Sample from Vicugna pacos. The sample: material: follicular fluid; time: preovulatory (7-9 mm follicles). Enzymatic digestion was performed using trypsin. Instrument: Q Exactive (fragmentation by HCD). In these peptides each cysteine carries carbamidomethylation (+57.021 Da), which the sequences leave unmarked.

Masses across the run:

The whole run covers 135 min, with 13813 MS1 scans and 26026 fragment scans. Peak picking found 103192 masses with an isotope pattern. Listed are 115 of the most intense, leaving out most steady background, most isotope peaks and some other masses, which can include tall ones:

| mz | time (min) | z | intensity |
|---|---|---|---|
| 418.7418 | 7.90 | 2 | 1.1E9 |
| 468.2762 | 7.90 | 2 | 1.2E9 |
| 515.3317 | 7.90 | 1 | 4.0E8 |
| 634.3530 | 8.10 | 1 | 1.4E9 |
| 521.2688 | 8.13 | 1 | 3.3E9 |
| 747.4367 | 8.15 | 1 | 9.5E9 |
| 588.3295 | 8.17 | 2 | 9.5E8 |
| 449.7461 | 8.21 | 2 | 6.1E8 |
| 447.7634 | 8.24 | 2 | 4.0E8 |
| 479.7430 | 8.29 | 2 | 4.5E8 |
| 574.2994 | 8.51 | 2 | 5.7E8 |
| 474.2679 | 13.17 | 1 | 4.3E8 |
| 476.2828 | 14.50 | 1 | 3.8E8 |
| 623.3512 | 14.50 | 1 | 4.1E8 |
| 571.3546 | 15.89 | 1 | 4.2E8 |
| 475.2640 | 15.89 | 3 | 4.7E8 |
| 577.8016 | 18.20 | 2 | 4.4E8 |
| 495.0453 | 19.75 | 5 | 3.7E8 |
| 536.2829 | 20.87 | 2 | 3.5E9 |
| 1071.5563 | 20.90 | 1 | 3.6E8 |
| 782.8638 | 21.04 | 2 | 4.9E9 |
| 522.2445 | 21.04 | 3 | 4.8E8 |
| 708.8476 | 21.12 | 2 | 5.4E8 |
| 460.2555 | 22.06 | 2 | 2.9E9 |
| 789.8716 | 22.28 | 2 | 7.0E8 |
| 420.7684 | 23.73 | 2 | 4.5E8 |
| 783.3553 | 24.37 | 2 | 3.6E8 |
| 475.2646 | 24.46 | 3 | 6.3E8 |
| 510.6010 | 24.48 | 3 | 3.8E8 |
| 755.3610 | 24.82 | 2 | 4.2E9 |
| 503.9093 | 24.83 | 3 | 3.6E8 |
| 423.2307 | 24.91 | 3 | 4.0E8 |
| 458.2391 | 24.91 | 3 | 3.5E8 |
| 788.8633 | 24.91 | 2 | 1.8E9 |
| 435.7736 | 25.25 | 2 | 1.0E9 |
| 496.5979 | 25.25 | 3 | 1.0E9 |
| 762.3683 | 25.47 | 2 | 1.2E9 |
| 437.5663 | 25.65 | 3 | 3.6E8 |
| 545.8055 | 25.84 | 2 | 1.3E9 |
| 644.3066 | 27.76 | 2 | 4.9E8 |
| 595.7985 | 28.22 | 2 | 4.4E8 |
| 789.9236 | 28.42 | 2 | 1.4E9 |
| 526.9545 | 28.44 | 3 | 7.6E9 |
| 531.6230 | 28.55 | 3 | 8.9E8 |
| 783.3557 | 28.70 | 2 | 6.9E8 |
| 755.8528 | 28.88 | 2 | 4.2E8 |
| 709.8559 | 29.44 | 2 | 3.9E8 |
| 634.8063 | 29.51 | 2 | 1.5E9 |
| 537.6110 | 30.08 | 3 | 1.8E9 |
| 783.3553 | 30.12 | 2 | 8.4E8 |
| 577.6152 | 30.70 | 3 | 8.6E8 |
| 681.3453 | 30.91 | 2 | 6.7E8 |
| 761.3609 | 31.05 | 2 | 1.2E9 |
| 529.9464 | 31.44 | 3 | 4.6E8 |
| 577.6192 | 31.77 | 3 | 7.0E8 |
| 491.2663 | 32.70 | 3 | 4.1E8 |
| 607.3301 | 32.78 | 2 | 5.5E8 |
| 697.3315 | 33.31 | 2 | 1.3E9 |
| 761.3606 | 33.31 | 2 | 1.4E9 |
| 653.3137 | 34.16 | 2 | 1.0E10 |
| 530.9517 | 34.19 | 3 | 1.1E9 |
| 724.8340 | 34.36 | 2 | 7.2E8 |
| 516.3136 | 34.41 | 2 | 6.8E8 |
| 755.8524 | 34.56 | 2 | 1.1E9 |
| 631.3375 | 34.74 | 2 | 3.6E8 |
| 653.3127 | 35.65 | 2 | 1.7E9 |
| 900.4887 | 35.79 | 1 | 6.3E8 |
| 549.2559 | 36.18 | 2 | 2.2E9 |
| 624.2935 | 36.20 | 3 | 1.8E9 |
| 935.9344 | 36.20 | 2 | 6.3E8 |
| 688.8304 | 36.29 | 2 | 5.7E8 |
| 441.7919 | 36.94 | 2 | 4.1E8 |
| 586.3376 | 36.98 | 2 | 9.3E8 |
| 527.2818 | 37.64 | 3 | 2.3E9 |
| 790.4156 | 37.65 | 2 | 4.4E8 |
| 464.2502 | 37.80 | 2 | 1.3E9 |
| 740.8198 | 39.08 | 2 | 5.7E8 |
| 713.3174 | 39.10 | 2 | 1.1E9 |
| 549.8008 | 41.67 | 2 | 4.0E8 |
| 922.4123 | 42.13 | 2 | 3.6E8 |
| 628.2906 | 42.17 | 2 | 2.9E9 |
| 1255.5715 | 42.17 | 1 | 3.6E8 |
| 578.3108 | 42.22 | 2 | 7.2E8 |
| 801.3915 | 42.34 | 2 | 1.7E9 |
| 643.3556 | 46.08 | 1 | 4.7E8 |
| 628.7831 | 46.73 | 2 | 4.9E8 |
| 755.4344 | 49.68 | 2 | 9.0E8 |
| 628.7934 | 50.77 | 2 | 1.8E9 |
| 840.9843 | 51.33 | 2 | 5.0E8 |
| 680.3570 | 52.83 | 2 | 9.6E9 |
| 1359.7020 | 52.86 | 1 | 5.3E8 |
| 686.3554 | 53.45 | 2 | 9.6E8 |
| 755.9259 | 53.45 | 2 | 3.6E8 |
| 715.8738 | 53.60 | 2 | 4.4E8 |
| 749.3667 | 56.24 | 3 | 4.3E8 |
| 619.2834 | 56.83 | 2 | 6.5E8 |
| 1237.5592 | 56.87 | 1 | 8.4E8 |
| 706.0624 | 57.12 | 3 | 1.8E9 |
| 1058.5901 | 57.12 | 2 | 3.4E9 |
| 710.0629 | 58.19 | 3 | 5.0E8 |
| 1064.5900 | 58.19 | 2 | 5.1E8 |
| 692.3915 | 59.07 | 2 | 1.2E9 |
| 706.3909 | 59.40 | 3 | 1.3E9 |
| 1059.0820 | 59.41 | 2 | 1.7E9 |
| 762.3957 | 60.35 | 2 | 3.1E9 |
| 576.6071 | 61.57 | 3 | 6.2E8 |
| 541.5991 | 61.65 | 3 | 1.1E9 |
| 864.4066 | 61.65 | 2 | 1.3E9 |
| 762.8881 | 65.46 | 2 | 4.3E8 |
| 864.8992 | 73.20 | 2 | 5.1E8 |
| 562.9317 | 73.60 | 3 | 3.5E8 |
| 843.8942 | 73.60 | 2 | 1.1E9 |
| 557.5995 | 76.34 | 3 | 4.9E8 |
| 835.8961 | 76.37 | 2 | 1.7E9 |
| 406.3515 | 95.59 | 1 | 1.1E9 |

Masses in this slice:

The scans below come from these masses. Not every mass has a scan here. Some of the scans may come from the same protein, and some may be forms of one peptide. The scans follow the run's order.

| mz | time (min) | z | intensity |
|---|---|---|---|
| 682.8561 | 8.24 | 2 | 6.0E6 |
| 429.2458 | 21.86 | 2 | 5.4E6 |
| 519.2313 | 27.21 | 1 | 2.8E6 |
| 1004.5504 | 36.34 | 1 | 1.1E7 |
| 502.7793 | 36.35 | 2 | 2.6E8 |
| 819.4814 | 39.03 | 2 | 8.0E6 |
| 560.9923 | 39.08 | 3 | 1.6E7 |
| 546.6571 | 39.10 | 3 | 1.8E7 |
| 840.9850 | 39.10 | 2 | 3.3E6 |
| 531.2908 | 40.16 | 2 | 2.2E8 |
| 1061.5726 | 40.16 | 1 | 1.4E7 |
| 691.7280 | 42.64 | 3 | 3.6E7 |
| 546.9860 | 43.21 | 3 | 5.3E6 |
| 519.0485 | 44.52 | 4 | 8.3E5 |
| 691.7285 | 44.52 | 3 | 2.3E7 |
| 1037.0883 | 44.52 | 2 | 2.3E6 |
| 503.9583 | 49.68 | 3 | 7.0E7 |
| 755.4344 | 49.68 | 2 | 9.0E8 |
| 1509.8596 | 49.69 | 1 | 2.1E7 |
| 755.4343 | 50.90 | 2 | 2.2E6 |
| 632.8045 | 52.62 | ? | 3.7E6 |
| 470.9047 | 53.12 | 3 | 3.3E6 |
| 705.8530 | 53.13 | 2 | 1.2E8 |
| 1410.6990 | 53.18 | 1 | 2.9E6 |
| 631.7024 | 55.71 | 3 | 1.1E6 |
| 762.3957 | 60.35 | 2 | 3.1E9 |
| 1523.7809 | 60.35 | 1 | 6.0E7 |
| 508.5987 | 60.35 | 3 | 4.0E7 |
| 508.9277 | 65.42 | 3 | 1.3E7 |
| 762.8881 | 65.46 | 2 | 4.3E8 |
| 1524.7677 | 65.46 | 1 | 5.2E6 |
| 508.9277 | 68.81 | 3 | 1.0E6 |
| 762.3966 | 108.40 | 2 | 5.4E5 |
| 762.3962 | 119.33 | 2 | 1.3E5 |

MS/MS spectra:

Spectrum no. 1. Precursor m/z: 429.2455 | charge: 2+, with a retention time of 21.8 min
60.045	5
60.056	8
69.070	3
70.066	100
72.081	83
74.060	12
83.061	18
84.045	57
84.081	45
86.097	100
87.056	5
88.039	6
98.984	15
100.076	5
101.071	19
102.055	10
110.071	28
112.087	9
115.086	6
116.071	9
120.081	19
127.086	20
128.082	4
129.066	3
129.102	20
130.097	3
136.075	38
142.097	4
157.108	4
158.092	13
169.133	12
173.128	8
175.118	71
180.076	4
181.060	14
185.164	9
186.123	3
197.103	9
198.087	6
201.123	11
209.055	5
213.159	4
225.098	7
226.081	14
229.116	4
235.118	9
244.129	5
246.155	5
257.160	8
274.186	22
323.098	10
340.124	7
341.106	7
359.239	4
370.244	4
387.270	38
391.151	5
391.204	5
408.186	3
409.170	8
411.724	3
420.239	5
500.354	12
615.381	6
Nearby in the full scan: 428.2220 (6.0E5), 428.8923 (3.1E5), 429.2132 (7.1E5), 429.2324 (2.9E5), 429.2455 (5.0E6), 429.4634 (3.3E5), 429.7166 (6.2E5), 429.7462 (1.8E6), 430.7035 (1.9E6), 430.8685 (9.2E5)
Suggested sequence: QNDILVR (99%)
Source protein: Albumin (ALB, A0A6I9IHM8)
Interpreted peaks: 86.097: imm. L/I, 72.081: imm. V, 175.118: y1, 84.045: imm. Q-NH3, 387.270: y3, 274.186: y2, 101.071: a1, 226.081: b2-NH3, 158.092: y1-NH3, 500.354: y4, 201.123: int. DI-CO, 112.087: imm. R-NH3, 185.164: int. LV-CO, 257.160: y2-NH3, 225.098: b2-H2O, 341.106: b3-NH3, 340.124: b3-H2O, 615.381: y5, 88.039: imm. D, 420.239: prec-H2O++, 87.056: imm. N, 213.159: int. LV, 229.116: int. DI, 370.244: y3-NH3, 157.108: y1-H2O

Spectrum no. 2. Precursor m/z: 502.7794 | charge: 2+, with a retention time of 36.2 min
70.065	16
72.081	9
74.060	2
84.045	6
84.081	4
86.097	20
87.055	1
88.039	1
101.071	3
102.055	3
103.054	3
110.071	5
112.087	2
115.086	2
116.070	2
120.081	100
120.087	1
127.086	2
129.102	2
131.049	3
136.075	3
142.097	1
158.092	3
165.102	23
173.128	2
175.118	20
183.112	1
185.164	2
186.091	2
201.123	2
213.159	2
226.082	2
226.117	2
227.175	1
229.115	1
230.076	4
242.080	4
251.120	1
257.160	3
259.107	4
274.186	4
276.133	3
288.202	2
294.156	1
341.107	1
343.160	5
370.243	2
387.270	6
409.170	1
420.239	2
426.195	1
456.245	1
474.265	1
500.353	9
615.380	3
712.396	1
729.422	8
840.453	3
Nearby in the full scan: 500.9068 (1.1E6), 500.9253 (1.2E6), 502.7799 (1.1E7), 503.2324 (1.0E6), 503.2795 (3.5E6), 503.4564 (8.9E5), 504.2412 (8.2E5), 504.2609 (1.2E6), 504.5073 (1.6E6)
Compared with scan 1, this peptide measures about 147.07 Da heavier. Shared peaks include scan 1's y1, y2, y3, y4 and y5.
Suggested sequence: FQNDILVR (99%)
Source protein: Albumin (ALB, A0A6I9IHM8)
Interpreted peaks: 120.081: imm. F, 175.118: y1, 86.097: imm. L/I, 500.353: y4, 72.081: imm. V, 729.422: y6, 84.045: imm. Q-NH3, 387.270: y3, 343.160: int. NDI, 274.186: y2, 259.107: b2-NH3, 230.076: int. ND, 158.092: y1-NH3, 276.133: b2, 257.160: y2-NH3, 101.071: imm. Q, 840.453: y7-NH3, 615.380: y5, 201.123: int. DI-CO, 420.239: y7-H2O++, 112.087: imm. R-NH3, 185.164: int. LV-CO, 370.243: y3-NH3, 213.159: int. LV, 227.175: int. IL, 712.396: y6-NH3, 229.115: int. DI, 87.055: imm. N, 88.039: imm. D, 456.245: int. NDIL

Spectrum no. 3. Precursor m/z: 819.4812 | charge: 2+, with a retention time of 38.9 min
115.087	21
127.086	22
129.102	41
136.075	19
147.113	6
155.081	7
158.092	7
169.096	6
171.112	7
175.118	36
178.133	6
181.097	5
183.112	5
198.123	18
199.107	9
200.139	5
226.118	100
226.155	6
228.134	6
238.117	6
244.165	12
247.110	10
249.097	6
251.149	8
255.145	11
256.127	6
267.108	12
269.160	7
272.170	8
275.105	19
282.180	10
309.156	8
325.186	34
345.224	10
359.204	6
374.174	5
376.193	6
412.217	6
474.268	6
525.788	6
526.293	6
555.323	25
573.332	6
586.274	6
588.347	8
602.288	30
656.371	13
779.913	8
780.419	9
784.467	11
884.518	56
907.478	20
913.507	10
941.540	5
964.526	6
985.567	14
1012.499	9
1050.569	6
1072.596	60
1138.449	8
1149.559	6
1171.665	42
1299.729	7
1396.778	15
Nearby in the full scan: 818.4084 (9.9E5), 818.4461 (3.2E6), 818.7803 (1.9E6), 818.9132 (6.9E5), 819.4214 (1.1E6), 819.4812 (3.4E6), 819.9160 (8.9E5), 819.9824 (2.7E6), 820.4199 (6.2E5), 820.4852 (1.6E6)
Suggested sequence: KLPQVSTPTLVEVAR (99%)
Source protein: Albumin (ALB, A0A6I9IHM8)
Interpreted peaks: 1072.596: y10, 884.518: y8, 1171.665: y11, 175.118: y1, 325.186: int. PQV, 555.323: y5-H2O, 1396.778: y13, 985.567: y9, 345.224: y3, 1299.729: y12, 158.092: y1-NH3, 412.217: int. PQVS, 474.268: y4, 573.332: y5

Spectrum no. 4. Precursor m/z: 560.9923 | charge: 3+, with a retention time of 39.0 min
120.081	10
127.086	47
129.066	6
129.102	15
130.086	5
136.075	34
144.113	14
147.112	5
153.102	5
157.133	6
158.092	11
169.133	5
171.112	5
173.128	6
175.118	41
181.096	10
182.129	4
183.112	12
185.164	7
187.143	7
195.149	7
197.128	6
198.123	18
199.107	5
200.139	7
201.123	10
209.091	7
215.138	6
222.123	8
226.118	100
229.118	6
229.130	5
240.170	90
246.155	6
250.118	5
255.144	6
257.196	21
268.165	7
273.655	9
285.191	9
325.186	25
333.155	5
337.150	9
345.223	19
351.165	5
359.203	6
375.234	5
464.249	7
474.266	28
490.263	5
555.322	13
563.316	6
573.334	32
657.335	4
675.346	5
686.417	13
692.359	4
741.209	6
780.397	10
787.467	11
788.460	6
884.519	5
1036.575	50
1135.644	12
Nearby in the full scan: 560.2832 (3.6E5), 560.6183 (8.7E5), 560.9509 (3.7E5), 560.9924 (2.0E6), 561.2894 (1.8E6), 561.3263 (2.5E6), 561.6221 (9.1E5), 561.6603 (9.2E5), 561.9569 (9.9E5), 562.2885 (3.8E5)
Against scan 3, the neutral mass is about 43.01 Da heavier. The peaks in common include that scan's y1, y3, y4, y5 and y8.
Suggested sequence: K(+43.01)LPQVSTPTLVEVAR (85%)
Source protein: Albumin (ALB, A0A6I9IHM8)
Interpreted peaks: 175.118: y1, 573.334: y5, 474.266: y4, 325.186: int. PQV, 257.196: a2, 345.223: y3, 144.113: a1, 686.417: y6, 183.112: b3-NH3++, 158.092: y1-NH3, 787.467: y7, 285.191: b2, 268.165: b2-NH3, 246.155: y2, 884.519: y8, 229.130: y2-NH3

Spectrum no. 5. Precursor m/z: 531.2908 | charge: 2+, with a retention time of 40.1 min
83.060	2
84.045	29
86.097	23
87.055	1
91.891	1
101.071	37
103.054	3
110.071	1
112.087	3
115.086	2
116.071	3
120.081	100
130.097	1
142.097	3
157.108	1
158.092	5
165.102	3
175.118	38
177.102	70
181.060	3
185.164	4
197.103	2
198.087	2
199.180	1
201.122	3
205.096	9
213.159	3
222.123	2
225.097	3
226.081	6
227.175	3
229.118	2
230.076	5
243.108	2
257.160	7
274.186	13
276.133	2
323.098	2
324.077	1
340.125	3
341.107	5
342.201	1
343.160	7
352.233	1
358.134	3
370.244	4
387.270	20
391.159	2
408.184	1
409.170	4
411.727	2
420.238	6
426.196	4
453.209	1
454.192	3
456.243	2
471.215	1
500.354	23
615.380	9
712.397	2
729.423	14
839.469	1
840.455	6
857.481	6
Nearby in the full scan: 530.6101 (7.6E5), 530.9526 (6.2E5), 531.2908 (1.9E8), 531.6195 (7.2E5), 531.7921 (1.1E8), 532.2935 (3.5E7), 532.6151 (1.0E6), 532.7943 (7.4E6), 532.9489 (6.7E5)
Relative to scan 2, the neutral mass is about 57.02 Da heavier. The peaks in common include that scan's y1, y2, y3, y4, y5 and y6.
Suggested sequence: GFQNDILVR (99%)
Source protein: Albumin (ALB, A0A6I9IHM8)
Interpreted peaks: 120.081: imm. F, 177.102: a2, 175.118: y1, 101.071: imm. Q, 84.045: imm. Q-NH3, 500.354: y4, 86.097: imm. L/I, 387.270: y3, 729.423: y6, 274.186: y2, 205.096: b2, 615.380: y5, 343.160: int. NDI, 257.160: y2-NH3, 857.481: y7, 420.238: y7-H2O++, 840.455: y7-NH3, 158.092: y1-NH3, 230.076: int. ND, 370.244: y3-NH3, 185.164: int. LV-CO, 213.159: int. LV, 358.134: int. QND, 201.122: int. DI-CO, 112.087: imm. R-NH3, 227.175: int. IL, 229.118: int. DI, 712.397: y6-NH3, 276.133: int. FQ, 243.108: int. QN, 456.243: int. NDIL, 199.180: int. IL-CO, 157.108: y1-H2O, 839.469: y7-H2O, 87.055: imm. N, 342.201: int. DIL, 471.215: int. QNDI

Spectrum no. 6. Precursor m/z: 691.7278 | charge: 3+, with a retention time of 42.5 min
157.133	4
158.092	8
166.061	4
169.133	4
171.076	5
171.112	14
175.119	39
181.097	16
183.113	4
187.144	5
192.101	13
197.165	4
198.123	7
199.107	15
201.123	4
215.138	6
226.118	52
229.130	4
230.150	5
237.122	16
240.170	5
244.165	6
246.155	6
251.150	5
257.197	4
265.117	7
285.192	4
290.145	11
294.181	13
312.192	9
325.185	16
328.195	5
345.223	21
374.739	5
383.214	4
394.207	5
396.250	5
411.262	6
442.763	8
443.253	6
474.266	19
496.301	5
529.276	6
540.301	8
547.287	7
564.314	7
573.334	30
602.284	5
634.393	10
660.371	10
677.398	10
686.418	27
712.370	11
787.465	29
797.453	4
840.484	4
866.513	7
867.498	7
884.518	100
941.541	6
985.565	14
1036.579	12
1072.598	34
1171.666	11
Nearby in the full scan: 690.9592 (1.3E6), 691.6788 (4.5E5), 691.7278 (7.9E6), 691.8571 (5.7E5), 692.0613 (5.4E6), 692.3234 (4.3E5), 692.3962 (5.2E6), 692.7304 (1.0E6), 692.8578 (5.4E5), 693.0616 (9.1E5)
Relative to scan 4, this peptide measures about 392.21 Da heavier. Recurring here: that scan's y1, y2, y3, y4, y5, y6, y7 and y8. Moved by the same mass: scan 4's b2 to 677.398 (b5 here).
Suggested sequence: YTKK(+43.01)LPQVSTPTLVEVAR (70%); or YTK(+43.01)KLPQVSTPTLVEVAR (15%)
The peaks do not settle the modification site.
Source protein: Albumin (ALB, A0A6I9IHM8)
Interpreted peaks, taking the likeliest candidate: 884.518: y8, 226.118: int. PQ, 175.119: y1, 1072.598: y10, 573.334: y5, 787.465: y7, 686.418: y6, 345.223: y3, 474.266: y4, 237.122: a2, 325.185: int. PQV, 181.097: int. TP-H2O, 199.107: int. TP, 171.112: int. VA, 985.565: y9, 294.181: int. PTL-H2O, 1171.666: y11, 660.371: b5-NH3, 677.398: b5, 312.192: int. PTL, 158.092: y1-NH3, 442.763: y8++, 540.301: int. PTLVE, 866.513: y8-H2O, 547.287: b4-NH3, 198.123: int. PQ-CO, 265.117: b2, 867.498: y8-NH3, 564.314: b4, 246.155: y2, 411.262: int. PTLV, 215.138: int. TL, 187.144: int. TL-CO, 328.195: y3-NH3, 230.150: int. TK, 229.130: y2-NH3, 257.197: int. K(+43.01)L-CO, 285.192: int. K(+43.01)L

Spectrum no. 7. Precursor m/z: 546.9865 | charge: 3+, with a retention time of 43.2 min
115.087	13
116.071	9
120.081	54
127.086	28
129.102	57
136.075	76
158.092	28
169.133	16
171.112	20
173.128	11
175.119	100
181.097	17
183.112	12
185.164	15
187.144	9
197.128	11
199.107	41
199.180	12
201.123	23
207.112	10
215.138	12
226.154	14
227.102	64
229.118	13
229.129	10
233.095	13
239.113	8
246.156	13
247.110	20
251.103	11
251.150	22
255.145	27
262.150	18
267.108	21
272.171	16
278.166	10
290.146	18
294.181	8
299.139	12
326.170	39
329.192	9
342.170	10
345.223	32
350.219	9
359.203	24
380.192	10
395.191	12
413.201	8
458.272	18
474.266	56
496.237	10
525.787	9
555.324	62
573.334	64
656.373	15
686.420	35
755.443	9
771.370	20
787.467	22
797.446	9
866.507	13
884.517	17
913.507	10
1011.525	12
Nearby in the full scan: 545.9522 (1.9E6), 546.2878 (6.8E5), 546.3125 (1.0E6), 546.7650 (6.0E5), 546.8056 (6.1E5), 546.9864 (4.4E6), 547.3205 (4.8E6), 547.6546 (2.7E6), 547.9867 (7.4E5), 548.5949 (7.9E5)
Against scan 3, this peptide measures about 0.99 Da heavier. Recurring here: that scan's y1, y3, y4, y5 and y8.
Suggested sequence: KLPQ(+0.98)VSTPTLVEVAR (75%); or KLPQVSTPTLVEVAR as its M+1 isotope (15%)
Either deamidation, or the instrument picked a heavier isotope.
Source protein: Albumin (ALB, A0A6I9IHM8)
Interpreted peaks, taking the likeliest candidate: 175.119: y1, 573.334: y5, 555.324: y5-H2O, 474.266: y4, 326.170: int. PQ(+0.98)V, 686.420: y6, 345.223: y3, 158.092: y1-NH3, 787.467: y7, 884.517: y8, 866.507: y8-H2O, 246.156: y2, 278.166: y5-H2O++, 229.129: y2-NH3, 413.201: int. PQ(+0.98)VS

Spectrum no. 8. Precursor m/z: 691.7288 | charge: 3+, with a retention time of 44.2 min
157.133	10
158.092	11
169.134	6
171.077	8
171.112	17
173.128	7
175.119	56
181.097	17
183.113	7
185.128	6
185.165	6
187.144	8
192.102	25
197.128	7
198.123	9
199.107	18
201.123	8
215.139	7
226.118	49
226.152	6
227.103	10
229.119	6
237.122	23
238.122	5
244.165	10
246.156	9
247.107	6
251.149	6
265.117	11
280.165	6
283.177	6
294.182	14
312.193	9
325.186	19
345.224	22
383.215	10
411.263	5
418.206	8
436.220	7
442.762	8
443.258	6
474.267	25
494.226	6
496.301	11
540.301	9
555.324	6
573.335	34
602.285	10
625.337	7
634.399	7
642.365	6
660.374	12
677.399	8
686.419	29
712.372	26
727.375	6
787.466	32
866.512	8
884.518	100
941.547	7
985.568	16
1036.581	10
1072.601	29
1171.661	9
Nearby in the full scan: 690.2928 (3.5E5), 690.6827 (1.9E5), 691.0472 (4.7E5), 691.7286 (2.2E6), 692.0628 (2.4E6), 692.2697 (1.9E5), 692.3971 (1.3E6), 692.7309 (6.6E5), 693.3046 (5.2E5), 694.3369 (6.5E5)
Compared with scan 4, the neutral mass is about 392.21 Da heavier. Shared peaks include scan 4's y1, y2, y3, y4, y5, y6, y7 and y8. Shifted by that mass: that scan's b2 to 677.399 (b5 here).
Suggested sequence: YTK(+43.01)KLPQVSTPTLVEVAR (85%)
Source protein: Albumin (ALB, A0A6I9IHM8)
Interpreted peaks: 884.518: y8, 175.119: y1, 226.118: int. PQ, 573.335: y5, 787.466: y7, 686.419: y6, 1072.601: y10, 474.267: y4, 237.122: a2, 345.224: y3, 325.186: int. PQV, 199.107: int. TP, 181.097: int. TP-H2O, 171.112: int. VA, 985.568: y9, 294.182: int. PTL-H2O, 660.374: b5-NH3, 158.092: y1-NH3, 265.117: b2, 312.193: int. PTL, 1171.661: y11, 540.301: int. PTLVE, 246.156: y2, 198.123: int. PQ-CO, 866.512: y8-H2O, 187.144: int. TL-CO, 201.123: int. VE-CO, 418.206: b3-H2O, 677.399: b5, 442.762: y8++, 215.139: int. TL, 436.220: b3, 197.128: int. TL-H2O, 229.119: int. VE, 555.324: y5-H2O, 247.107: b2-H2O, 411.263: int. PTLV

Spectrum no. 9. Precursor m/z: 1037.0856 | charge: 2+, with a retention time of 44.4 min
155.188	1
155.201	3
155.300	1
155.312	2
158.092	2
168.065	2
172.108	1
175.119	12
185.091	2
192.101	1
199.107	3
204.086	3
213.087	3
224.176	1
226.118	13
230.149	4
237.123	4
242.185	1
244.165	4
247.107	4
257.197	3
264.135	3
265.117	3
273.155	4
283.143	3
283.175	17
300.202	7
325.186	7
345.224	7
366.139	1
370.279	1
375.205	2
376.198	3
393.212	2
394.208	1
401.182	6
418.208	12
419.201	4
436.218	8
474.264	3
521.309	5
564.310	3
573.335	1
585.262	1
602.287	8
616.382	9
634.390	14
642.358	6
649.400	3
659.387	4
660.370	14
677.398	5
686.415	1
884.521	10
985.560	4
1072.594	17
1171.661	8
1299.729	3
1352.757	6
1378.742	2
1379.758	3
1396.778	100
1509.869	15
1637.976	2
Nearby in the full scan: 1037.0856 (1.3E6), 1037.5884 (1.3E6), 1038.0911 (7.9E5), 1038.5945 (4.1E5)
The same neutral mass as scan 8, in a different charge state and at about the same time. Shared peaks include scan 8's y3, y4, y5, y6, y8, y9, y10 and y11.
Suggested sequence: YTK(+43.01)KLPQVSTPTLVEVAR (85%)
Source protein: Albumin (ALB, A0A6I9IHM8)
Interpreted peaks: 1396.778: y13, 1072.594: y10, 1509.869: y14, 660.370: b5-NH3, 226.118: int. PQ, 418.208: b3-H2O, 175.119: y1, 884.521: y8, 436.218: b3, 1171.661: y11, 345.224: y3, 325.186: int. PQV, 300.202: int. K(+43.01)K, 677.398: b5, 659.387: b5-H2O, 237.123: a2, 419.201: b3-NH3, 985.560: y9, 247.107: b2-H2O, 273.155: int. TK(+43.01), 649.400: a5, 1379.758: y13-NH3, 474.264: y4, 1299.729: y12, 265.117: b2, 564.310: b4, 199.107: int. TP, 1378.742: y13-H2O, 158.092: y1-NH3, 1637.976: y15, 573.335: y5, 242.185: int. KL, 686.415: y6

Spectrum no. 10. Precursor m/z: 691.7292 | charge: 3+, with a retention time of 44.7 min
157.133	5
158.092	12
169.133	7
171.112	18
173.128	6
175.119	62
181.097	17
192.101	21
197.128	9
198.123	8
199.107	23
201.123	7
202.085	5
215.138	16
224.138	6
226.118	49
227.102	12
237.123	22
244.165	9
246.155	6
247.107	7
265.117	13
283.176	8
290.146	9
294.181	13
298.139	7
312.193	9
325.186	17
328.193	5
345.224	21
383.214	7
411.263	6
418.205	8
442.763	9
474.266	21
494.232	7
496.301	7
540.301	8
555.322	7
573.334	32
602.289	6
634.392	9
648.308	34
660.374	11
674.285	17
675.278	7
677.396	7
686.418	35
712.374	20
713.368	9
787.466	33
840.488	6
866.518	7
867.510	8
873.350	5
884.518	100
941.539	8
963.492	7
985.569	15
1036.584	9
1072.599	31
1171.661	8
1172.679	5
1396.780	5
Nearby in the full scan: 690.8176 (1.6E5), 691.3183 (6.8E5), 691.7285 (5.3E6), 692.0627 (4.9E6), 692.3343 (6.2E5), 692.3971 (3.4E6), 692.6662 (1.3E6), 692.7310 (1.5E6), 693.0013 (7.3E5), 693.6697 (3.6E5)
The same precursor as scan 8. Recurring here: scan 8's y5, y6, y7, y8, y8++, y9, y10 and y11.
Suggested sequence: YTK(+43.01)KLPQVSTPTLVEVAR (80%); or YTKK(+43.01)LPQVSTPTLVEVAR (5%)
The peaks do not settle the modification site.
Source protein: Albumin (ALB, A0A6I9IHM8)
Interpreted peaks, taking the likeliest candidate: 884.518: y8, 175.119: y1, 226.118: int. PQ, 686.418: y6, 787.466: y7, 573.334: y5, 1072.599: y10, 199.107: int. TP, 237.123: a2, 474.266: y4, 345.224: y3, 171.112: int. VA, 325.186: int. PQV, 181.097: int. TP-H2O, 215.138: int. TL, 985.569: y9, 265.117: b2, 294.181: int. PTL-H2O, 158.092: y1-NH3, 660.374: b5-NH3, 312.193: int. PTL, 197.128: int. TL-H2O, 442.763: y8++, 1171.661: y11, 540.301: int. PTLVE, 198.123: int. PQ-CO, 418.205: b3-H2O, 555.322: y5-H2O, 677.396: b5, 247.107: b2-H2O, 246.155: y2, 411.263: int. PTLV, 1396.780: y13

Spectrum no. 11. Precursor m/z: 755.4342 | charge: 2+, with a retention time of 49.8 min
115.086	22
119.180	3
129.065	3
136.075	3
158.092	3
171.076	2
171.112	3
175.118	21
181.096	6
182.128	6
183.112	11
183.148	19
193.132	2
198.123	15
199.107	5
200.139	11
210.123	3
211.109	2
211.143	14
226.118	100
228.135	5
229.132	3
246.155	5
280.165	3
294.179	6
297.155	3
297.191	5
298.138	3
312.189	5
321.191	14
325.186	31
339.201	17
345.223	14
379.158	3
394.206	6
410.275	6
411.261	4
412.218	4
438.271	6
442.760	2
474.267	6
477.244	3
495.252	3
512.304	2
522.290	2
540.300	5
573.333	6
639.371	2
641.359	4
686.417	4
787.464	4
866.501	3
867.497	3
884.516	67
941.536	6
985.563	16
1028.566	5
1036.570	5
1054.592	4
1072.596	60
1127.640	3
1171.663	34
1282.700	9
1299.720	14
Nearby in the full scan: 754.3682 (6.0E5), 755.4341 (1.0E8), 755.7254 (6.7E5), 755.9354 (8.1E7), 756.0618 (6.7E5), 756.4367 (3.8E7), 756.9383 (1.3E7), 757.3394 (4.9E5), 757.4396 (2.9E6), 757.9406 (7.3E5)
Compared with scan 3, the neutral mass is about 128.09 Da lighter. The peaks in common include scan 3's y3, y4, y5, y8, y9, y10, y11 and y12.
Suggested sequence: LPQVSTPTLVEVAR (99%)
Source protein: Albumin (ALB, A0A6I9IHM8)
Interpreted peaks: 226.118: int. PQ, 884.516: y8, 1072.596: y10, 1171.663: y11, 325.186: int. PQV, 175.118: y1, 183.148: a2, 339.201: b3, 985.563: y9, 198.123: int. PQ-CO, 345.223: y3, 211.143: b2, 321.191: b3-H2O, 1299.720: y12, 200.139: int. QV-CO, 1282.700: y12-NH3, 573.333: y5, 474.267: y4, 438.271: b4, 410.275: a4, 181.096: int. TP-H2O, 294.179: int. PTL-H2O, 540.300: int. PTLVE, 246.155: y2, 199.107: int. TP, 228.135: int. QV, 312.189: int. PTL, 787.464: y7, 686.417: y6, 411.261: int. PTLV, 412.218: int. PQVS, 1054.592: y10-H2O, 641.359: y12-H2O++, 171.112: int. VA, 229.132: y2-NH3, 867.497: y8-NH3, 158.092: y1-NH3, 866.501: y8-H2O, 442.760: y8++, 193.132: b2-H2O, 639.371: int. PTLVEV

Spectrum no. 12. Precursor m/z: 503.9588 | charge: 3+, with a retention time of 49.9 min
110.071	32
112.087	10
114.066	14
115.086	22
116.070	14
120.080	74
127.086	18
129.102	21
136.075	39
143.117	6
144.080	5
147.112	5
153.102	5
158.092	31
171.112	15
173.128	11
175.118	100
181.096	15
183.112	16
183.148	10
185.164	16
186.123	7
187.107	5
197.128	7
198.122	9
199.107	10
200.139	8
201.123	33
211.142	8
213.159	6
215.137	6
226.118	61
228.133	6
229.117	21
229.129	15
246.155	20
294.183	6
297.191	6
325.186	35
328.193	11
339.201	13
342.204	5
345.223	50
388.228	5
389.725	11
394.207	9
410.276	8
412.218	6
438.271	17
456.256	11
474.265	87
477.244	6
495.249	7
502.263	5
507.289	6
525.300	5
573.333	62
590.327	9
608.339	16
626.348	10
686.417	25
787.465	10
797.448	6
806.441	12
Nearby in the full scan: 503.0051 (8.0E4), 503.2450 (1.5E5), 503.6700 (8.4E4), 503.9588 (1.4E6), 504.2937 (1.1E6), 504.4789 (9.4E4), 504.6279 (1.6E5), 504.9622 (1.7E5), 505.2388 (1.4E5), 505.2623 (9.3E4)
Same neutral mass as scan 11, in a different charge state and at about the same time. Recurring here: that scan's b4, y1, y2, y3, y4, y5, y6 and y7.
Suggested sequence: LPQVSTPTLVEVAR (99%)
Source protein: Albumin (ALB, A0A6I9IHM8)
Interpreted peaks: 175.118: y1, 474.265: y4, 573.333: y5, 226.118: int. PQ, 345.223: y3, 325.186: int. PQV, 201.123: int. VE-CO, 158.092: y1-NH3, 686.417: y6, 229.117: int. VE, 246.155: y2, 438.271: b4, 608.339: b6-H2O, 185.164: int. LV-CO, 181.096: int. TP-H2O, 171.112: int. VA, 229.129: y2-NH3, 339.201: b3, 806.441: b8-H2O, 456.256: y4-H2O, 328.193: y3-NH3, 626.348: b6, 199.107: int. TP, 183.148: a2, 112.087: imm. R-NH3, 787.465: y7, 198.122: int. PQ-CO, 200.139: int. QV-CO, 410.276: a4, 211.142: b2, 197.128: int. TL-H2O, 412.218: int. PQVS, 213.159: int. LV, 143.117: int. VA-CO, 215.137: int. TL, 507.289: b5-H2O, 228.133: int. QV, 187.107: int. VS, 525.300: b5

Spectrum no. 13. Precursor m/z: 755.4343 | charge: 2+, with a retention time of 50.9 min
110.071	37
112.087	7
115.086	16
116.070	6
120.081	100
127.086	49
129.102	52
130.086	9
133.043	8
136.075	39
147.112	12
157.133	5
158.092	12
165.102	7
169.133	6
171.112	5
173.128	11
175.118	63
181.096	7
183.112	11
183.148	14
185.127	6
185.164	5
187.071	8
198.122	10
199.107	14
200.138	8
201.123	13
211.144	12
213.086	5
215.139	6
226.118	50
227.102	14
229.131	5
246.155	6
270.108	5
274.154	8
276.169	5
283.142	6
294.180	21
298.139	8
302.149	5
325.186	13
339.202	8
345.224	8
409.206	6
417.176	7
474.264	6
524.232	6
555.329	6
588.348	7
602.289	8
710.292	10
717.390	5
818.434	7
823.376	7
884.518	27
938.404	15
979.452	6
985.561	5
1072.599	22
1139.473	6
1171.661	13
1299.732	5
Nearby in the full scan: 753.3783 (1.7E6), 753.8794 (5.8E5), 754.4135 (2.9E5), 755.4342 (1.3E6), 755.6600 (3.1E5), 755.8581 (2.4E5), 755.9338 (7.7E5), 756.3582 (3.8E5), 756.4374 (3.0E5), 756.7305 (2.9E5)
The same precursor as scan 11. Shared peaks include that scan's y2, y3, y4, y8, y9, y10, y11 and y12.
Suggested sequence: LPQVSTPTLVEVAR (99%)
Source protein: Albumin (ALB, A0A6I9IHM8)
Interpreted peaks: 175.118: y1, 884.518: y8, 1072.599: y10, 183.148: a2, 1171.661: y11, 325.186: int. PQV, 211.144: b2, 158.092: y1-NH3, 339.202: b3, 345.224: y3, 112.087: imm. R-NH3, 555.329: y5-H2O, 246.155: y2, 474.264: y4, 229.131: y2-NH3, 985.561: y9, 1299.732: y12

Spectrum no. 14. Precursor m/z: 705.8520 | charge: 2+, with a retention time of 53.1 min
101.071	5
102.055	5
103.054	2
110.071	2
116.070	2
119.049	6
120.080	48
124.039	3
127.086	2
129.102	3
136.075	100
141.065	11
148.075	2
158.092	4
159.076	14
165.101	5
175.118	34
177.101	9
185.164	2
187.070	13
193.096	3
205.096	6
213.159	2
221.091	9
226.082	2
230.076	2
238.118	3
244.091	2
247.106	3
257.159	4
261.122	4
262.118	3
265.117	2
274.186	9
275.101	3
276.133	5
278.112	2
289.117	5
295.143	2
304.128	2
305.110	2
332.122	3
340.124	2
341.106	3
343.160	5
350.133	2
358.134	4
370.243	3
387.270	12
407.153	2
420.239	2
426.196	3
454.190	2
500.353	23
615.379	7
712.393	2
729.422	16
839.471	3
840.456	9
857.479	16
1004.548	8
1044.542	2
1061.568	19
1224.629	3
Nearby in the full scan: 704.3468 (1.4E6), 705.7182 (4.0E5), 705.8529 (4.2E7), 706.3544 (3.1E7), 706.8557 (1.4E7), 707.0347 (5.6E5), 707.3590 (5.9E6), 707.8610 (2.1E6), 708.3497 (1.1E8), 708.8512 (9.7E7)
Relative to scan 5, the neutral mass is about 349.12 Da heavier. Recurring here: scan 5's y1, y2, y3, y4, y5, y6 and y7.
Suggested sequence: GEYGFQNDILVR (99%)
Source protein: Albumin (ALB, A0A6I9IHM8)
Interpreted peaks: 136.075: imm. Y, 120.080: imm. F, 175.118: y1, 500.353: y4, 1061.568: y9, 729.422: y6, 857.479: y7, 159.076: a2, 187.070: b2, 387.270: y3, 177.101: int. GF-CO, 274.186: y2, 221.091: int. YG, 840.456: y7-NH3, 1004.548: y8, 615.379: y5, 205.096: int. GF, 102.055: imm. E, 101.071: imm. Q, 343.160: int. NDI, 276.133: int. FQ, 257.159: y2-NH3, 158.092: y1-NH3, 358.134: int. QND, 1224.629: y10, 839.471: y7-H2O, 332.122: b3-H2O, 193.096: int. YG-CO, 370.243: y3-NH3, 185.164: int. LV-CO, 420.239: y7-H2O++, 712.393: y6-NH3, 230.076: int. ND, 1044.542: y9-NH3, 213.159: int. LV, 407.153: b4, 350.133: b3

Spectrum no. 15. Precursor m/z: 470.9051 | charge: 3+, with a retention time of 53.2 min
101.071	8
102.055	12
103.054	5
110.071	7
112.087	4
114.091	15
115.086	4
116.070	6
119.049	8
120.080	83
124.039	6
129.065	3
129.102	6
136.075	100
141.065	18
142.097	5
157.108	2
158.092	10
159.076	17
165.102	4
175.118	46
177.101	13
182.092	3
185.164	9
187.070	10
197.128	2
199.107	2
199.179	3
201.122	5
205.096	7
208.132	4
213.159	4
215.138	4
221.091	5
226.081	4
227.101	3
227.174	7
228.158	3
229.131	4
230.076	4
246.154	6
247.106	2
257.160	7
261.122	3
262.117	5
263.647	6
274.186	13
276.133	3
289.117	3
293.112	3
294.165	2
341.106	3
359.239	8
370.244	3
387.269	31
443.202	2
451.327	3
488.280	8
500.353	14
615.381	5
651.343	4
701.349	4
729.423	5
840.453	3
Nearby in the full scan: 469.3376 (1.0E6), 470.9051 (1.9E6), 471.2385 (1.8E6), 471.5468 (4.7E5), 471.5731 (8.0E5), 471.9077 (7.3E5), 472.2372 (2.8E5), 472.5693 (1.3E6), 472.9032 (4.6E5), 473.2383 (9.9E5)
Same neutral mass as scan 14, in a different charge state and at about the same time. Shared peaks include scan 14's b2, y1, y2, y3, y4, y5 and y6.
Suggested sequence: GEYGFQNDILVR (99%)
Source protein: Albumin (ALB, A0A6I9IHM8)
Interpreted peaks: 136.075: imm. Y, 120.080: imm. F, 175.118: y1, 387.269: y3, 159.076: a2, 500.353: y4, 177.101: int. GF-CO, 274.186: y2, 102.055: imm. E, 187.070: b2, 158.092: y1-NH3, 185.164: int. LV-CO, 101.071: imm. Q, 205.096: int. GF, 227.174: int. IL, 257.160: y2-NH3, 221.091: int. YG, 729.423: y6, 615.381: y5, 112.087: imm. R-NH3, 213.159: int. LV, 230.076: int. ND, 276.133: int. FQ, 199.179: int. IL-CO, 293.112: int. EY, 370.244: y3-NH3, 840.453: y7-NH3, 157.108: y1-H2O

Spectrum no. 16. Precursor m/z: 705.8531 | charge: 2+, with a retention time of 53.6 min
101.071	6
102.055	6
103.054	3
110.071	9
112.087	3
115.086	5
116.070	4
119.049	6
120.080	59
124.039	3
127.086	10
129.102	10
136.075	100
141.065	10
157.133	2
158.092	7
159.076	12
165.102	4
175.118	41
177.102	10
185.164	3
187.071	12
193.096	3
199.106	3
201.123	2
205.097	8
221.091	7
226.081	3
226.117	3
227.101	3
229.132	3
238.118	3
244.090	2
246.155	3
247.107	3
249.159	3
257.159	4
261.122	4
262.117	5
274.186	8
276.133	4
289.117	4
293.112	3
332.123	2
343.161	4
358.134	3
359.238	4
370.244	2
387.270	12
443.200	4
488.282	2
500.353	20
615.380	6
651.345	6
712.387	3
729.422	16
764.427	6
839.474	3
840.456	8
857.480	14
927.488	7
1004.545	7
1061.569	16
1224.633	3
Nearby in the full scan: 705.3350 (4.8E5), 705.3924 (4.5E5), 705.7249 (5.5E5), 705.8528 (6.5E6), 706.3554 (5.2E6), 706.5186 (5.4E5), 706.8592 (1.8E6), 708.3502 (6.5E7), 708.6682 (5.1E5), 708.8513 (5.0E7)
Same neutral mass as scan 15, in a different charge state and at about the same time. Recurring here: scan 15's b2, y1, y2, y3, y4, y5 and y6.
Suggested sequence: GEYGFQNDILVR (99%)
Source protein: Albumin (ALB, A0A6I9IHM8)
Interpreted peaks: 136.075: imm. Y, 120.080: imm. F, 175.118: y1, 500.353: y4, 1061.569: y9, 729.422: y6, 857.480: y7, 187.071: b2, 159.076: a2, 387.270: y3, 177.102: int. GF-CO, 274.186: y2, 205.097: int. GF, 840.456: y7-NH3, 221.091: int. YG, 158.092: y1-NH3, 1004.545: y8, 101.071: imm. Q, 102.055: imm. E, 615.380: y5, 257.159: y2-NH3, 343.161: int. NDI, 276.133: int. FQ, 839.474: y7-H2O, 112.087: imm. R-NH3, 293.112: int. EY, 358.134: int. QND, 1224.633: y10, 193.096: int. YG-CO, 370.244: y3-NH3, 332.123: b3-H2O

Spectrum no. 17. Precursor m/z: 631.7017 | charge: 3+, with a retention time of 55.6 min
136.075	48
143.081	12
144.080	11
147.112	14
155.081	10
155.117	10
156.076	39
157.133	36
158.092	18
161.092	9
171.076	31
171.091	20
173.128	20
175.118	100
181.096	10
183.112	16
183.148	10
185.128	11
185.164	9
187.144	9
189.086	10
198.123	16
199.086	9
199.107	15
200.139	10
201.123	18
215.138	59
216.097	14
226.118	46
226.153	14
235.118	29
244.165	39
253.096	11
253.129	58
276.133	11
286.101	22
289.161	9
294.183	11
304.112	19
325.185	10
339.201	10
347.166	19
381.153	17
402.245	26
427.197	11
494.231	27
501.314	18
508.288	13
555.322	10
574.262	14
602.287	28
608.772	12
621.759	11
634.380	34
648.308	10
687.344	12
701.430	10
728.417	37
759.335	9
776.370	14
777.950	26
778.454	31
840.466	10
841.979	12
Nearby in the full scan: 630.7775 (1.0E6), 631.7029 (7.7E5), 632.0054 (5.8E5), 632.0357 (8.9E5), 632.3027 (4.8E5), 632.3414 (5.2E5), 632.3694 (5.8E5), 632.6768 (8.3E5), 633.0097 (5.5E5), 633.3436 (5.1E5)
Relative to scan 11, this peptide measures about 383.23 Da heavier. Recurring here: that scan's b3 and y1. Moved by the same mass, divided by the ion's charge: scan 11's y8++ to 634.380 (y12++ here).
Suggested sequence: LPQVSTPTLVEVARGLGR (90%)
Source protein: Albumin (ALB, A0A6I9IHM8)
Interpreted peaks: 175.118: y1, 728.417: y14++, 634.380: y12++, 778.454: y15++ 13C, 777.950: y15++, 402.245: y4, 158.092: y1-NH3, 841.979: y16++, 339.201: b3, 840.466: y8-NH3, 183.148: a2, 325.185: int. PQV

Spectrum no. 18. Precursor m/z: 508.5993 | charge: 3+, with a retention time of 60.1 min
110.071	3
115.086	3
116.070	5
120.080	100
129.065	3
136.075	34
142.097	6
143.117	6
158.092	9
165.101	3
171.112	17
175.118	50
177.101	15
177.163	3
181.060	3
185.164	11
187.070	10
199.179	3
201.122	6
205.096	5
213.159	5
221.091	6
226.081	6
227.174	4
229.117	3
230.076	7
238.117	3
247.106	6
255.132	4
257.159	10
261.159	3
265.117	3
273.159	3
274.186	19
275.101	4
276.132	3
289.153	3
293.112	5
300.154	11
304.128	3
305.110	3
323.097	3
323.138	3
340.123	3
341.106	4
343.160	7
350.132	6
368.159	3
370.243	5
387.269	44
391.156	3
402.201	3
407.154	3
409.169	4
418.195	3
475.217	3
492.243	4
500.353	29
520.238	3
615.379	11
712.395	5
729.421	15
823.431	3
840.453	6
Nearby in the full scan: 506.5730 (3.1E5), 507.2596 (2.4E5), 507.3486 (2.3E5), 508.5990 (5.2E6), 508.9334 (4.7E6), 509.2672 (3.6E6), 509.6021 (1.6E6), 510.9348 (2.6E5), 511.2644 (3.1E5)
Against scan 15, the neutral mass is about 113.08 Da heavier. The peaks in common include that scan's y1, y2, y3, y4, y5 and y6. Moved by the same mass: that scan's b2 to 300.154 (b3 here).
Suggested sequence: LGEYGFQNDILVR (99%)
Source protein: Albumin (ALB, A0A6I9IHM8)
Interpreted peaks: 120.080: imm. F, 175.118: y1, 387.269: y3, 136.075: imm. Y, 500.353: y4, 274.186: y2, 171.112: b2, 729.421: y6, 177.101: int. GF-CO, 615.379: y5, 185.164: int. LV-CO, 300.154: b3, 257.159: y2-NH3, 187.070: int. GE, 158.092: y1-NH3, 343.160: int. NDI, 230.076: int. ND, 221.091: int. YG, 201.122: int. DI-CO, 350.132: int. GEY, 840.453: y7-NH3, 143.117: a2, 205.096: int. GF, 370.243: y3-NH3, 213.159: int. LV, 712.395: y6-NH3, 293.112: int. EY, 227.174: int. IL, 275.101: int. EY-H2O, 492.243: a5, 276.132: int. FQ, 407.154: int. GEYG, 199.179: int. IL-CO, 265.117: int. EY-CO, 520.238: b5, 229.117: int. DI, 368.159: int. YGF

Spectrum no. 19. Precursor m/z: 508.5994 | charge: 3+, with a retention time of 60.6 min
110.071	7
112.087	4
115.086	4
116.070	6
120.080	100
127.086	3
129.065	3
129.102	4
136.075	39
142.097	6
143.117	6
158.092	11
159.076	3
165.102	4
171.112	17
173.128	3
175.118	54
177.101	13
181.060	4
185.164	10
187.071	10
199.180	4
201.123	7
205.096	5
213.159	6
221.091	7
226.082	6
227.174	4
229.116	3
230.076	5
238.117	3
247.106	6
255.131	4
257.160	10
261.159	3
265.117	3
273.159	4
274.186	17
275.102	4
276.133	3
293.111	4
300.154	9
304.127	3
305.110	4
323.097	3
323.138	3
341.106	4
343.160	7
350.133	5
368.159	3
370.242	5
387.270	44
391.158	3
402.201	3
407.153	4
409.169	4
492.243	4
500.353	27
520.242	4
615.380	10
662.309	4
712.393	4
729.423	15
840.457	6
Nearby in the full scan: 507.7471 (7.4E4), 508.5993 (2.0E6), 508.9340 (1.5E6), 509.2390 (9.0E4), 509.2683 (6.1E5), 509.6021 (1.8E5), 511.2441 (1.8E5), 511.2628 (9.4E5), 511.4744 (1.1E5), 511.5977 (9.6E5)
The same precursor as scan 18. The peaks in common include scan 18's b3, b5, y1, y2, y3, y4, y5 and y6.
Suggested sequence: LGEYGFQNDILVR (99%)
Source protein: Albumin (ALB, A0A6I9IHM8)
Interpreted peaks: 120.080: imm. F, 175.118: y1, 387.270: y3, 136.075: imm. Y, 500.353: y4, 274.186: y2, 171.112: b2, 729.423: y6, 177.101: int. GF-CO, 158.092: y1-NH3, 257.160: y2-NH3, 185.164: int. LV-CO, 615.380: y5, 187.071: int. GE, 300.154: b3, 343.160: int. NDI, 221.091: int. YG, 201.123: int. DI-CO, 840.457: y7-NH3, 143.117: a2, 213.159: int. LV, 350.133: int. GEY, 230.076: int. ND, 205.096: int. GF, 370.242: y3-NH3, 293.111: int. EY, 199.180: int. IL-CO, 275.102: int. EY-H2O, 227.174: int. IL, 407.153: int. GEYG, 712.393: y6-NH3, 112.087: imm. R-NH3, 520.242: b5, 492.243: a5, 229.116: int. DI, 368.159: int. YGF, 265.117: int. EY-CO, 276.133: int. FQ, 159.076: int. GE-CO

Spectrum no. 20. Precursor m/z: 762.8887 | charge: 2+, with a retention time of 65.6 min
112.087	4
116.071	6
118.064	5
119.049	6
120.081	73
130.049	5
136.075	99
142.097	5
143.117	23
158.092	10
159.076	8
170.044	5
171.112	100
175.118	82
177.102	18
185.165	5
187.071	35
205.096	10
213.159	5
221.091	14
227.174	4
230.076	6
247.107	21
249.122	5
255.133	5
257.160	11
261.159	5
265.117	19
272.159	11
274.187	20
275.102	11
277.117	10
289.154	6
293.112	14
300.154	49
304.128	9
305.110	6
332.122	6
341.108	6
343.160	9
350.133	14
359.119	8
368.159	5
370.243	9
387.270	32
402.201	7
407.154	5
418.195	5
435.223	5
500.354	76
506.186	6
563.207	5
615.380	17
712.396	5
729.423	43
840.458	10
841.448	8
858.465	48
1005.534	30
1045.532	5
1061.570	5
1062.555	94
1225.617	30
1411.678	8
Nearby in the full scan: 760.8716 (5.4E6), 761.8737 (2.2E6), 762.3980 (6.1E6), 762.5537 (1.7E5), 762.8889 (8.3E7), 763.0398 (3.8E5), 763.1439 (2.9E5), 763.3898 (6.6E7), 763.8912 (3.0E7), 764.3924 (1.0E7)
Relative to scan 19, this peptide measures about 0.99 Da heavier. The peaks in common include that scan's b2, b3, y1, y2, y3, y4, y5 and y6.
Suggested sequence: LGEYGFQ(+0.98)NDILVR (99%)
Source protein: Albumin (ALB, A0A6I9IHM8)
Interpreted peaks: 171.112: b2, 136.075: imm. Y, 1062.555: y9, 175.118: y1, 500.354: y4, 120.081: imm. F, 300.154: b3, 858.465: y7, 729.423: y6, 187.071: int. GE, 387.270: y3, 1005.534: y8, 1225.617: y10, 143.117: a2, 274.187: y2, 265.117: int. EY-CO, 177.102: int. GF-CO, 615.380: y5, 221.091: int. YG, 350.133: int. GEY, 293.112: int. EY, 272.159: a3, 275.102: int. EY-H2O, 257.160: y2-NH3, 277.117: int. FQ(+0.98), 205.096: int. GF, 158.092: y1-NH3, 840.458: y7-H2O, 343.160: int. NDI, 370.243: y3-NH3, 1411.678: y12, 359.119: int. Q(+0.98)ND, 159.076: int. GE-CO, 332.122: int. GEY-H2O, 230.076: int. ND, 506.186: int. FQ(+0.98)ND, 1045.532: y9-NH3, 213.159: int. LV, 712.396: y6-NH3, 249.122: int. FQ(+0.98)-CO, 368.159: int. YGF, 407.154: int. GEYG, 185.165: int. LV-CO, 112.087: imm. R-NH3, 227.174: int. IL

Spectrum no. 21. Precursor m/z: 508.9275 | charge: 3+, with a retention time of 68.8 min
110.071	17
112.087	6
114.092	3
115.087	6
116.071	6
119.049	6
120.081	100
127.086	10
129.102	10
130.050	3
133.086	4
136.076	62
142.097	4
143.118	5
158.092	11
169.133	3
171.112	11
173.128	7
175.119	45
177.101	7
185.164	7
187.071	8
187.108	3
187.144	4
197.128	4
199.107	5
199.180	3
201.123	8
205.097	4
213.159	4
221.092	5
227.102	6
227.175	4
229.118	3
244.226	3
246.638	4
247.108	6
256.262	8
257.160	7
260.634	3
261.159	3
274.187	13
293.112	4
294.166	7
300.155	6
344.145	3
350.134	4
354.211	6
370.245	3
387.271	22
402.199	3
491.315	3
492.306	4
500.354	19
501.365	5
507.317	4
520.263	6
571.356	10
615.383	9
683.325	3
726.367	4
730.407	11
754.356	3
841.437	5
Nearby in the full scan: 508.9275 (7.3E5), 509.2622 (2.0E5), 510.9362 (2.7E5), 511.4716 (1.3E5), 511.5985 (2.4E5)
The same neutral mass as scan 20, at another charge, but 3 min later. A modification may sit on another residue here, which would move the fragments between the two sites. Shared peaks include that scan's b2, b3, y1, y2, y3, y4 and y5.
Suggested sequence: LGEYGFQN(+0.98)DILVR (98%)
Source protein: Albumin (ALB, A0A6I9IHM8)
Interpreted peaks: 120.081: imm. F, 136.076: imm. Y, 175.119: y1, 387.271: y3, 500.354: y4, 274.187: y2, 158.092: y1-NH3, 171.112: b2, 730.407: y6, 615.383: y5, 201.123: int. DI-CO, 187.071: int. GE, 177.101: int. GF-CO, 185.164: int. LV-CO, 257.160: y2-NH3, 300.155: b3, 112.087: imm. R-NH3, 221.092: int. YG, 841.437: y7-NH3, 143.118: a2, 213.159: int. LV, 205.097: int. GF, 227.175: int. IL, 293.112: int. EY, 350.134: int. GEY, 370.245: y3-NH3, 229.118: int. DI, 344.145: int. N(+0.98)DI, 199.180: int. IL-CO

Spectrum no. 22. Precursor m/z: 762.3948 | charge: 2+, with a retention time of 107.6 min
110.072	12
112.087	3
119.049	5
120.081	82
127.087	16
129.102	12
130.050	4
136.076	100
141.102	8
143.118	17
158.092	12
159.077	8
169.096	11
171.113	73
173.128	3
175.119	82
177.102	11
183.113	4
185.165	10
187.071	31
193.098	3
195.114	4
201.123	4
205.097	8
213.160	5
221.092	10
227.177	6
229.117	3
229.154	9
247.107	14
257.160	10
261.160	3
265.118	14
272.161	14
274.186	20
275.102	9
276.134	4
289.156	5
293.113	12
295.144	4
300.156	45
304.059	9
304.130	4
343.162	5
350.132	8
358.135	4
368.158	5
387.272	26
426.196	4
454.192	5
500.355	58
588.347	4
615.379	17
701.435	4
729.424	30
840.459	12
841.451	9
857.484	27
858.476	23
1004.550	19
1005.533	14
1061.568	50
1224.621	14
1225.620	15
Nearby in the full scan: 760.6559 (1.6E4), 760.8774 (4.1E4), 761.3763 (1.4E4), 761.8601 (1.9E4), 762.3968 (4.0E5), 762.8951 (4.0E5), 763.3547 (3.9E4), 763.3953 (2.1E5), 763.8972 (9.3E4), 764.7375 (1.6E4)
Same neutral mass as scan 18, at another charge, but 48 min later. Shared peaks include that scan's b2, b3, y1, y2, y3, y4, y5 and y6.
Suggested sequence: LGEYGFQNDILVR (99%)
Source protein: Albumin (ALB, A0A6I9IHM8)
Interpreted peaks: 136.076: imm. Y, 175.119: y1, 120.081: imm. F, 171.113: b2, 500.355: y4, 1061.568: y9, 300.156: b3, 187.071: int. GE, 729.424: y6, 857.484: y7, 387.272: y3, 274.186: y2, 1004.550: y8, 615.379: y5, 143.118: a2, 1225.620: y10 13C, 1224.621: y10, 265.118: int. EY-CO, 272.161: a3, 840.459: y7-NH3, 293.113: int. EY, 158.092: y1-NH3, 177.102: int. GF-CO, 221.092: int. YG, 185.165: int. LV-CO, 257.160: y2-NH3, 275.102: int. EY-H2O, 350.132: int. GEY, 159.077: int. GE-CO, 205.097: int. GF, 227.177: int. IL, 213.160: int. LV, 343.162: int. NDI, 368.158: int. YGF, 201.123: int. DI-CO, 276.134: int. FQ, 358.135: int. QND, 193.098: int. YG-CO, 112.087: imm. R-NH3, 229.117: int. DI

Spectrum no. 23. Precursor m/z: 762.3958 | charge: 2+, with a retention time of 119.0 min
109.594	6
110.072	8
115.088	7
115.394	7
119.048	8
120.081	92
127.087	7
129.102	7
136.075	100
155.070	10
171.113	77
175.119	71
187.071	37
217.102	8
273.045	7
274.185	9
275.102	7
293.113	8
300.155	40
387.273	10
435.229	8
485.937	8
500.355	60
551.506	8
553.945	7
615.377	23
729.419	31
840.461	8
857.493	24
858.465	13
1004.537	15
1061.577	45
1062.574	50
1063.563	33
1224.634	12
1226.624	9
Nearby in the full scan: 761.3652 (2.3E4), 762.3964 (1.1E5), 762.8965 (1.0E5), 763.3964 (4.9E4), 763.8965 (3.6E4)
The same neutral mass as scan 19, at another charge, but 58 min later. The peaks in common include that scan's b2, b3, y1, y2, y3, y4, y5 and y6.
Suggested sequence: LGEYGFQNDILVR (99%)
Source protein: Albumin (ALB, A0A6I9IHM8)
Interpreted peaks: 136.075: imm. Y, 120.081: imm. F, 171.113: b2, 175.119: y1, 500.355: y4, 1062.574: y9 13C, 1061.577: y9, 300.155: b3, 187.071: int. GE, 729.419: y6, 857.493: y7, 615.377: y5, 1004.537: y8, 1224.634: y10, 387.273: y3, 274.185: y2, 840.461: y7-NH3, 293.113: int. EY, 275.102: int. EY-H2O

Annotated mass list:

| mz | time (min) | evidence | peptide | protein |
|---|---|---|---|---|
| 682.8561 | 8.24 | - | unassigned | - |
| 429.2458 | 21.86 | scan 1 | QNDILVR | ALB |
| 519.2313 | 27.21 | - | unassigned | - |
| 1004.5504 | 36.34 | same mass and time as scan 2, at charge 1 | FQNDILVR | ALB |
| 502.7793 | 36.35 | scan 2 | FQNDILVR | ALB |
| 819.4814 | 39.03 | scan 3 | KLPQVSTPTLVEVAR | ALB |
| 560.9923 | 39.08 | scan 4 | K(+43.01)LPQVSTPTLVEVAR | ALB |
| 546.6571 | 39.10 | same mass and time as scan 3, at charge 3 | KLPQVSTPTLVEVAR | ALB |
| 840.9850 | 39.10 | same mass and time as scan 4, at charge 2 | K(+43.01)LPQVSTPTLVEVAR | ALB |
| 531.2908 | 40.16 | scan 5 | GFQNDILVR | ALB |
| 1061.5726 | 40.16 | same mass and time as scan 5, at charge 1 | GFQNDILVR | ALB |
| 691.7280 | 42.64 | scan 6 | YTKK(+43.01)LPQVSTPTLVEVAR (site uncertain) | ALB |
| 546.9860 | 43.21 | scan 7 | KLPQ(+0.98)VSTPTLVEVAR (uncertain) | ALB |
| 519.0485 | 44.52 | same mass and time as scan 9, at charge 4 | YTK(+43.01)KLPQVSTPTLVEVAR | ALB |
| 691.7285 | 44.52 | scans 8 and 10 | YTK(+43.01)KLPQVSTPTLVEVAR | ALB |
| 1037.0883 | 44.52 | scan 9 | YTK(+43.01)KLPQVSTPTLVEVAR | ALB |
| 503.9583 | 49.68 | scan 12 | LPQVSTPTLVEVAR | ALB |
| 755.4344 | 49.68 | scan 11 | LPQVSTPTLVEVAR | ALB |
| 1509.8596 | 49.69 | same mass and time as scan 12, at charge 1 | LPQVSTPTLVEVAR | ALB |
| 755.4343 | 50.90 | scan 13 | LPQVSTPTLVEVAR | ALB |
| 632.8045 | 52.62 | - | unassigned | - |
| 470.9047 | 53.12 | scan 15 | GEYGFQNDILVR | ALB |
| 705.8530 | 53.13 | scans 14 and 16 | GEYGFQNDILVR | ALB |
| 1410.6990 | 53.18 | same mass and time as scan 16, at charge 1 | GEYGFQNDILVR | ALB |
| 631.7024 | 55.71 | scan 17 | LPQVSTPTLVEVARGLGR | ALB |
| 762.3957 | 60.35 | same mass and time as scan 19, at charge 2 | LGEYGFQNDILVR | ALB |
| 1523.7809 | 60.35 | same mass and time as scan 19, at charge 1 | LGEYGFQNDILVR | ALB |
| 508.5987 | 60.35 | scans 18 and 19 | LGEYGFQNDILVR | ALB |
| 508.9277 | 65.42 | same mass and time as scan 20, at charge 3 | LGEYGFQ(+0.98)NDILVR | ALB |
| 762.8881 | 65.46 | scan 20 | LGEYGFQ(+0.98)NDILVR | ALB |
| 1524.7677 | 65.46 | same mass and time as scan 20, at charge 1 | LGEYGFQ(+0.98)NDILVR | ALB |
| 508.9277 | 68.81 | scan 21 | LGEYGFQN(+0.98)DILVR | ALB |
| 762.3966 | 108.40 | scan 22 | LGEYGFQNDILVR | ALB |
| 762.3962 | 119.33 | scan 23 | LGEYGFQNDILVR | ALB |

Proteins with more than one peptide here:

- Scans 1, 2, 3, 4, 5, 6, 7, 8, 9, 10, 11, 12, 13, 14, 15, 16, 17, 18, 19, 20, 21, 22 and 23: 9 peptides of Albumin (ALB, A0A6I9IHM8). These scans cover residues 421-455 of its 607 residues.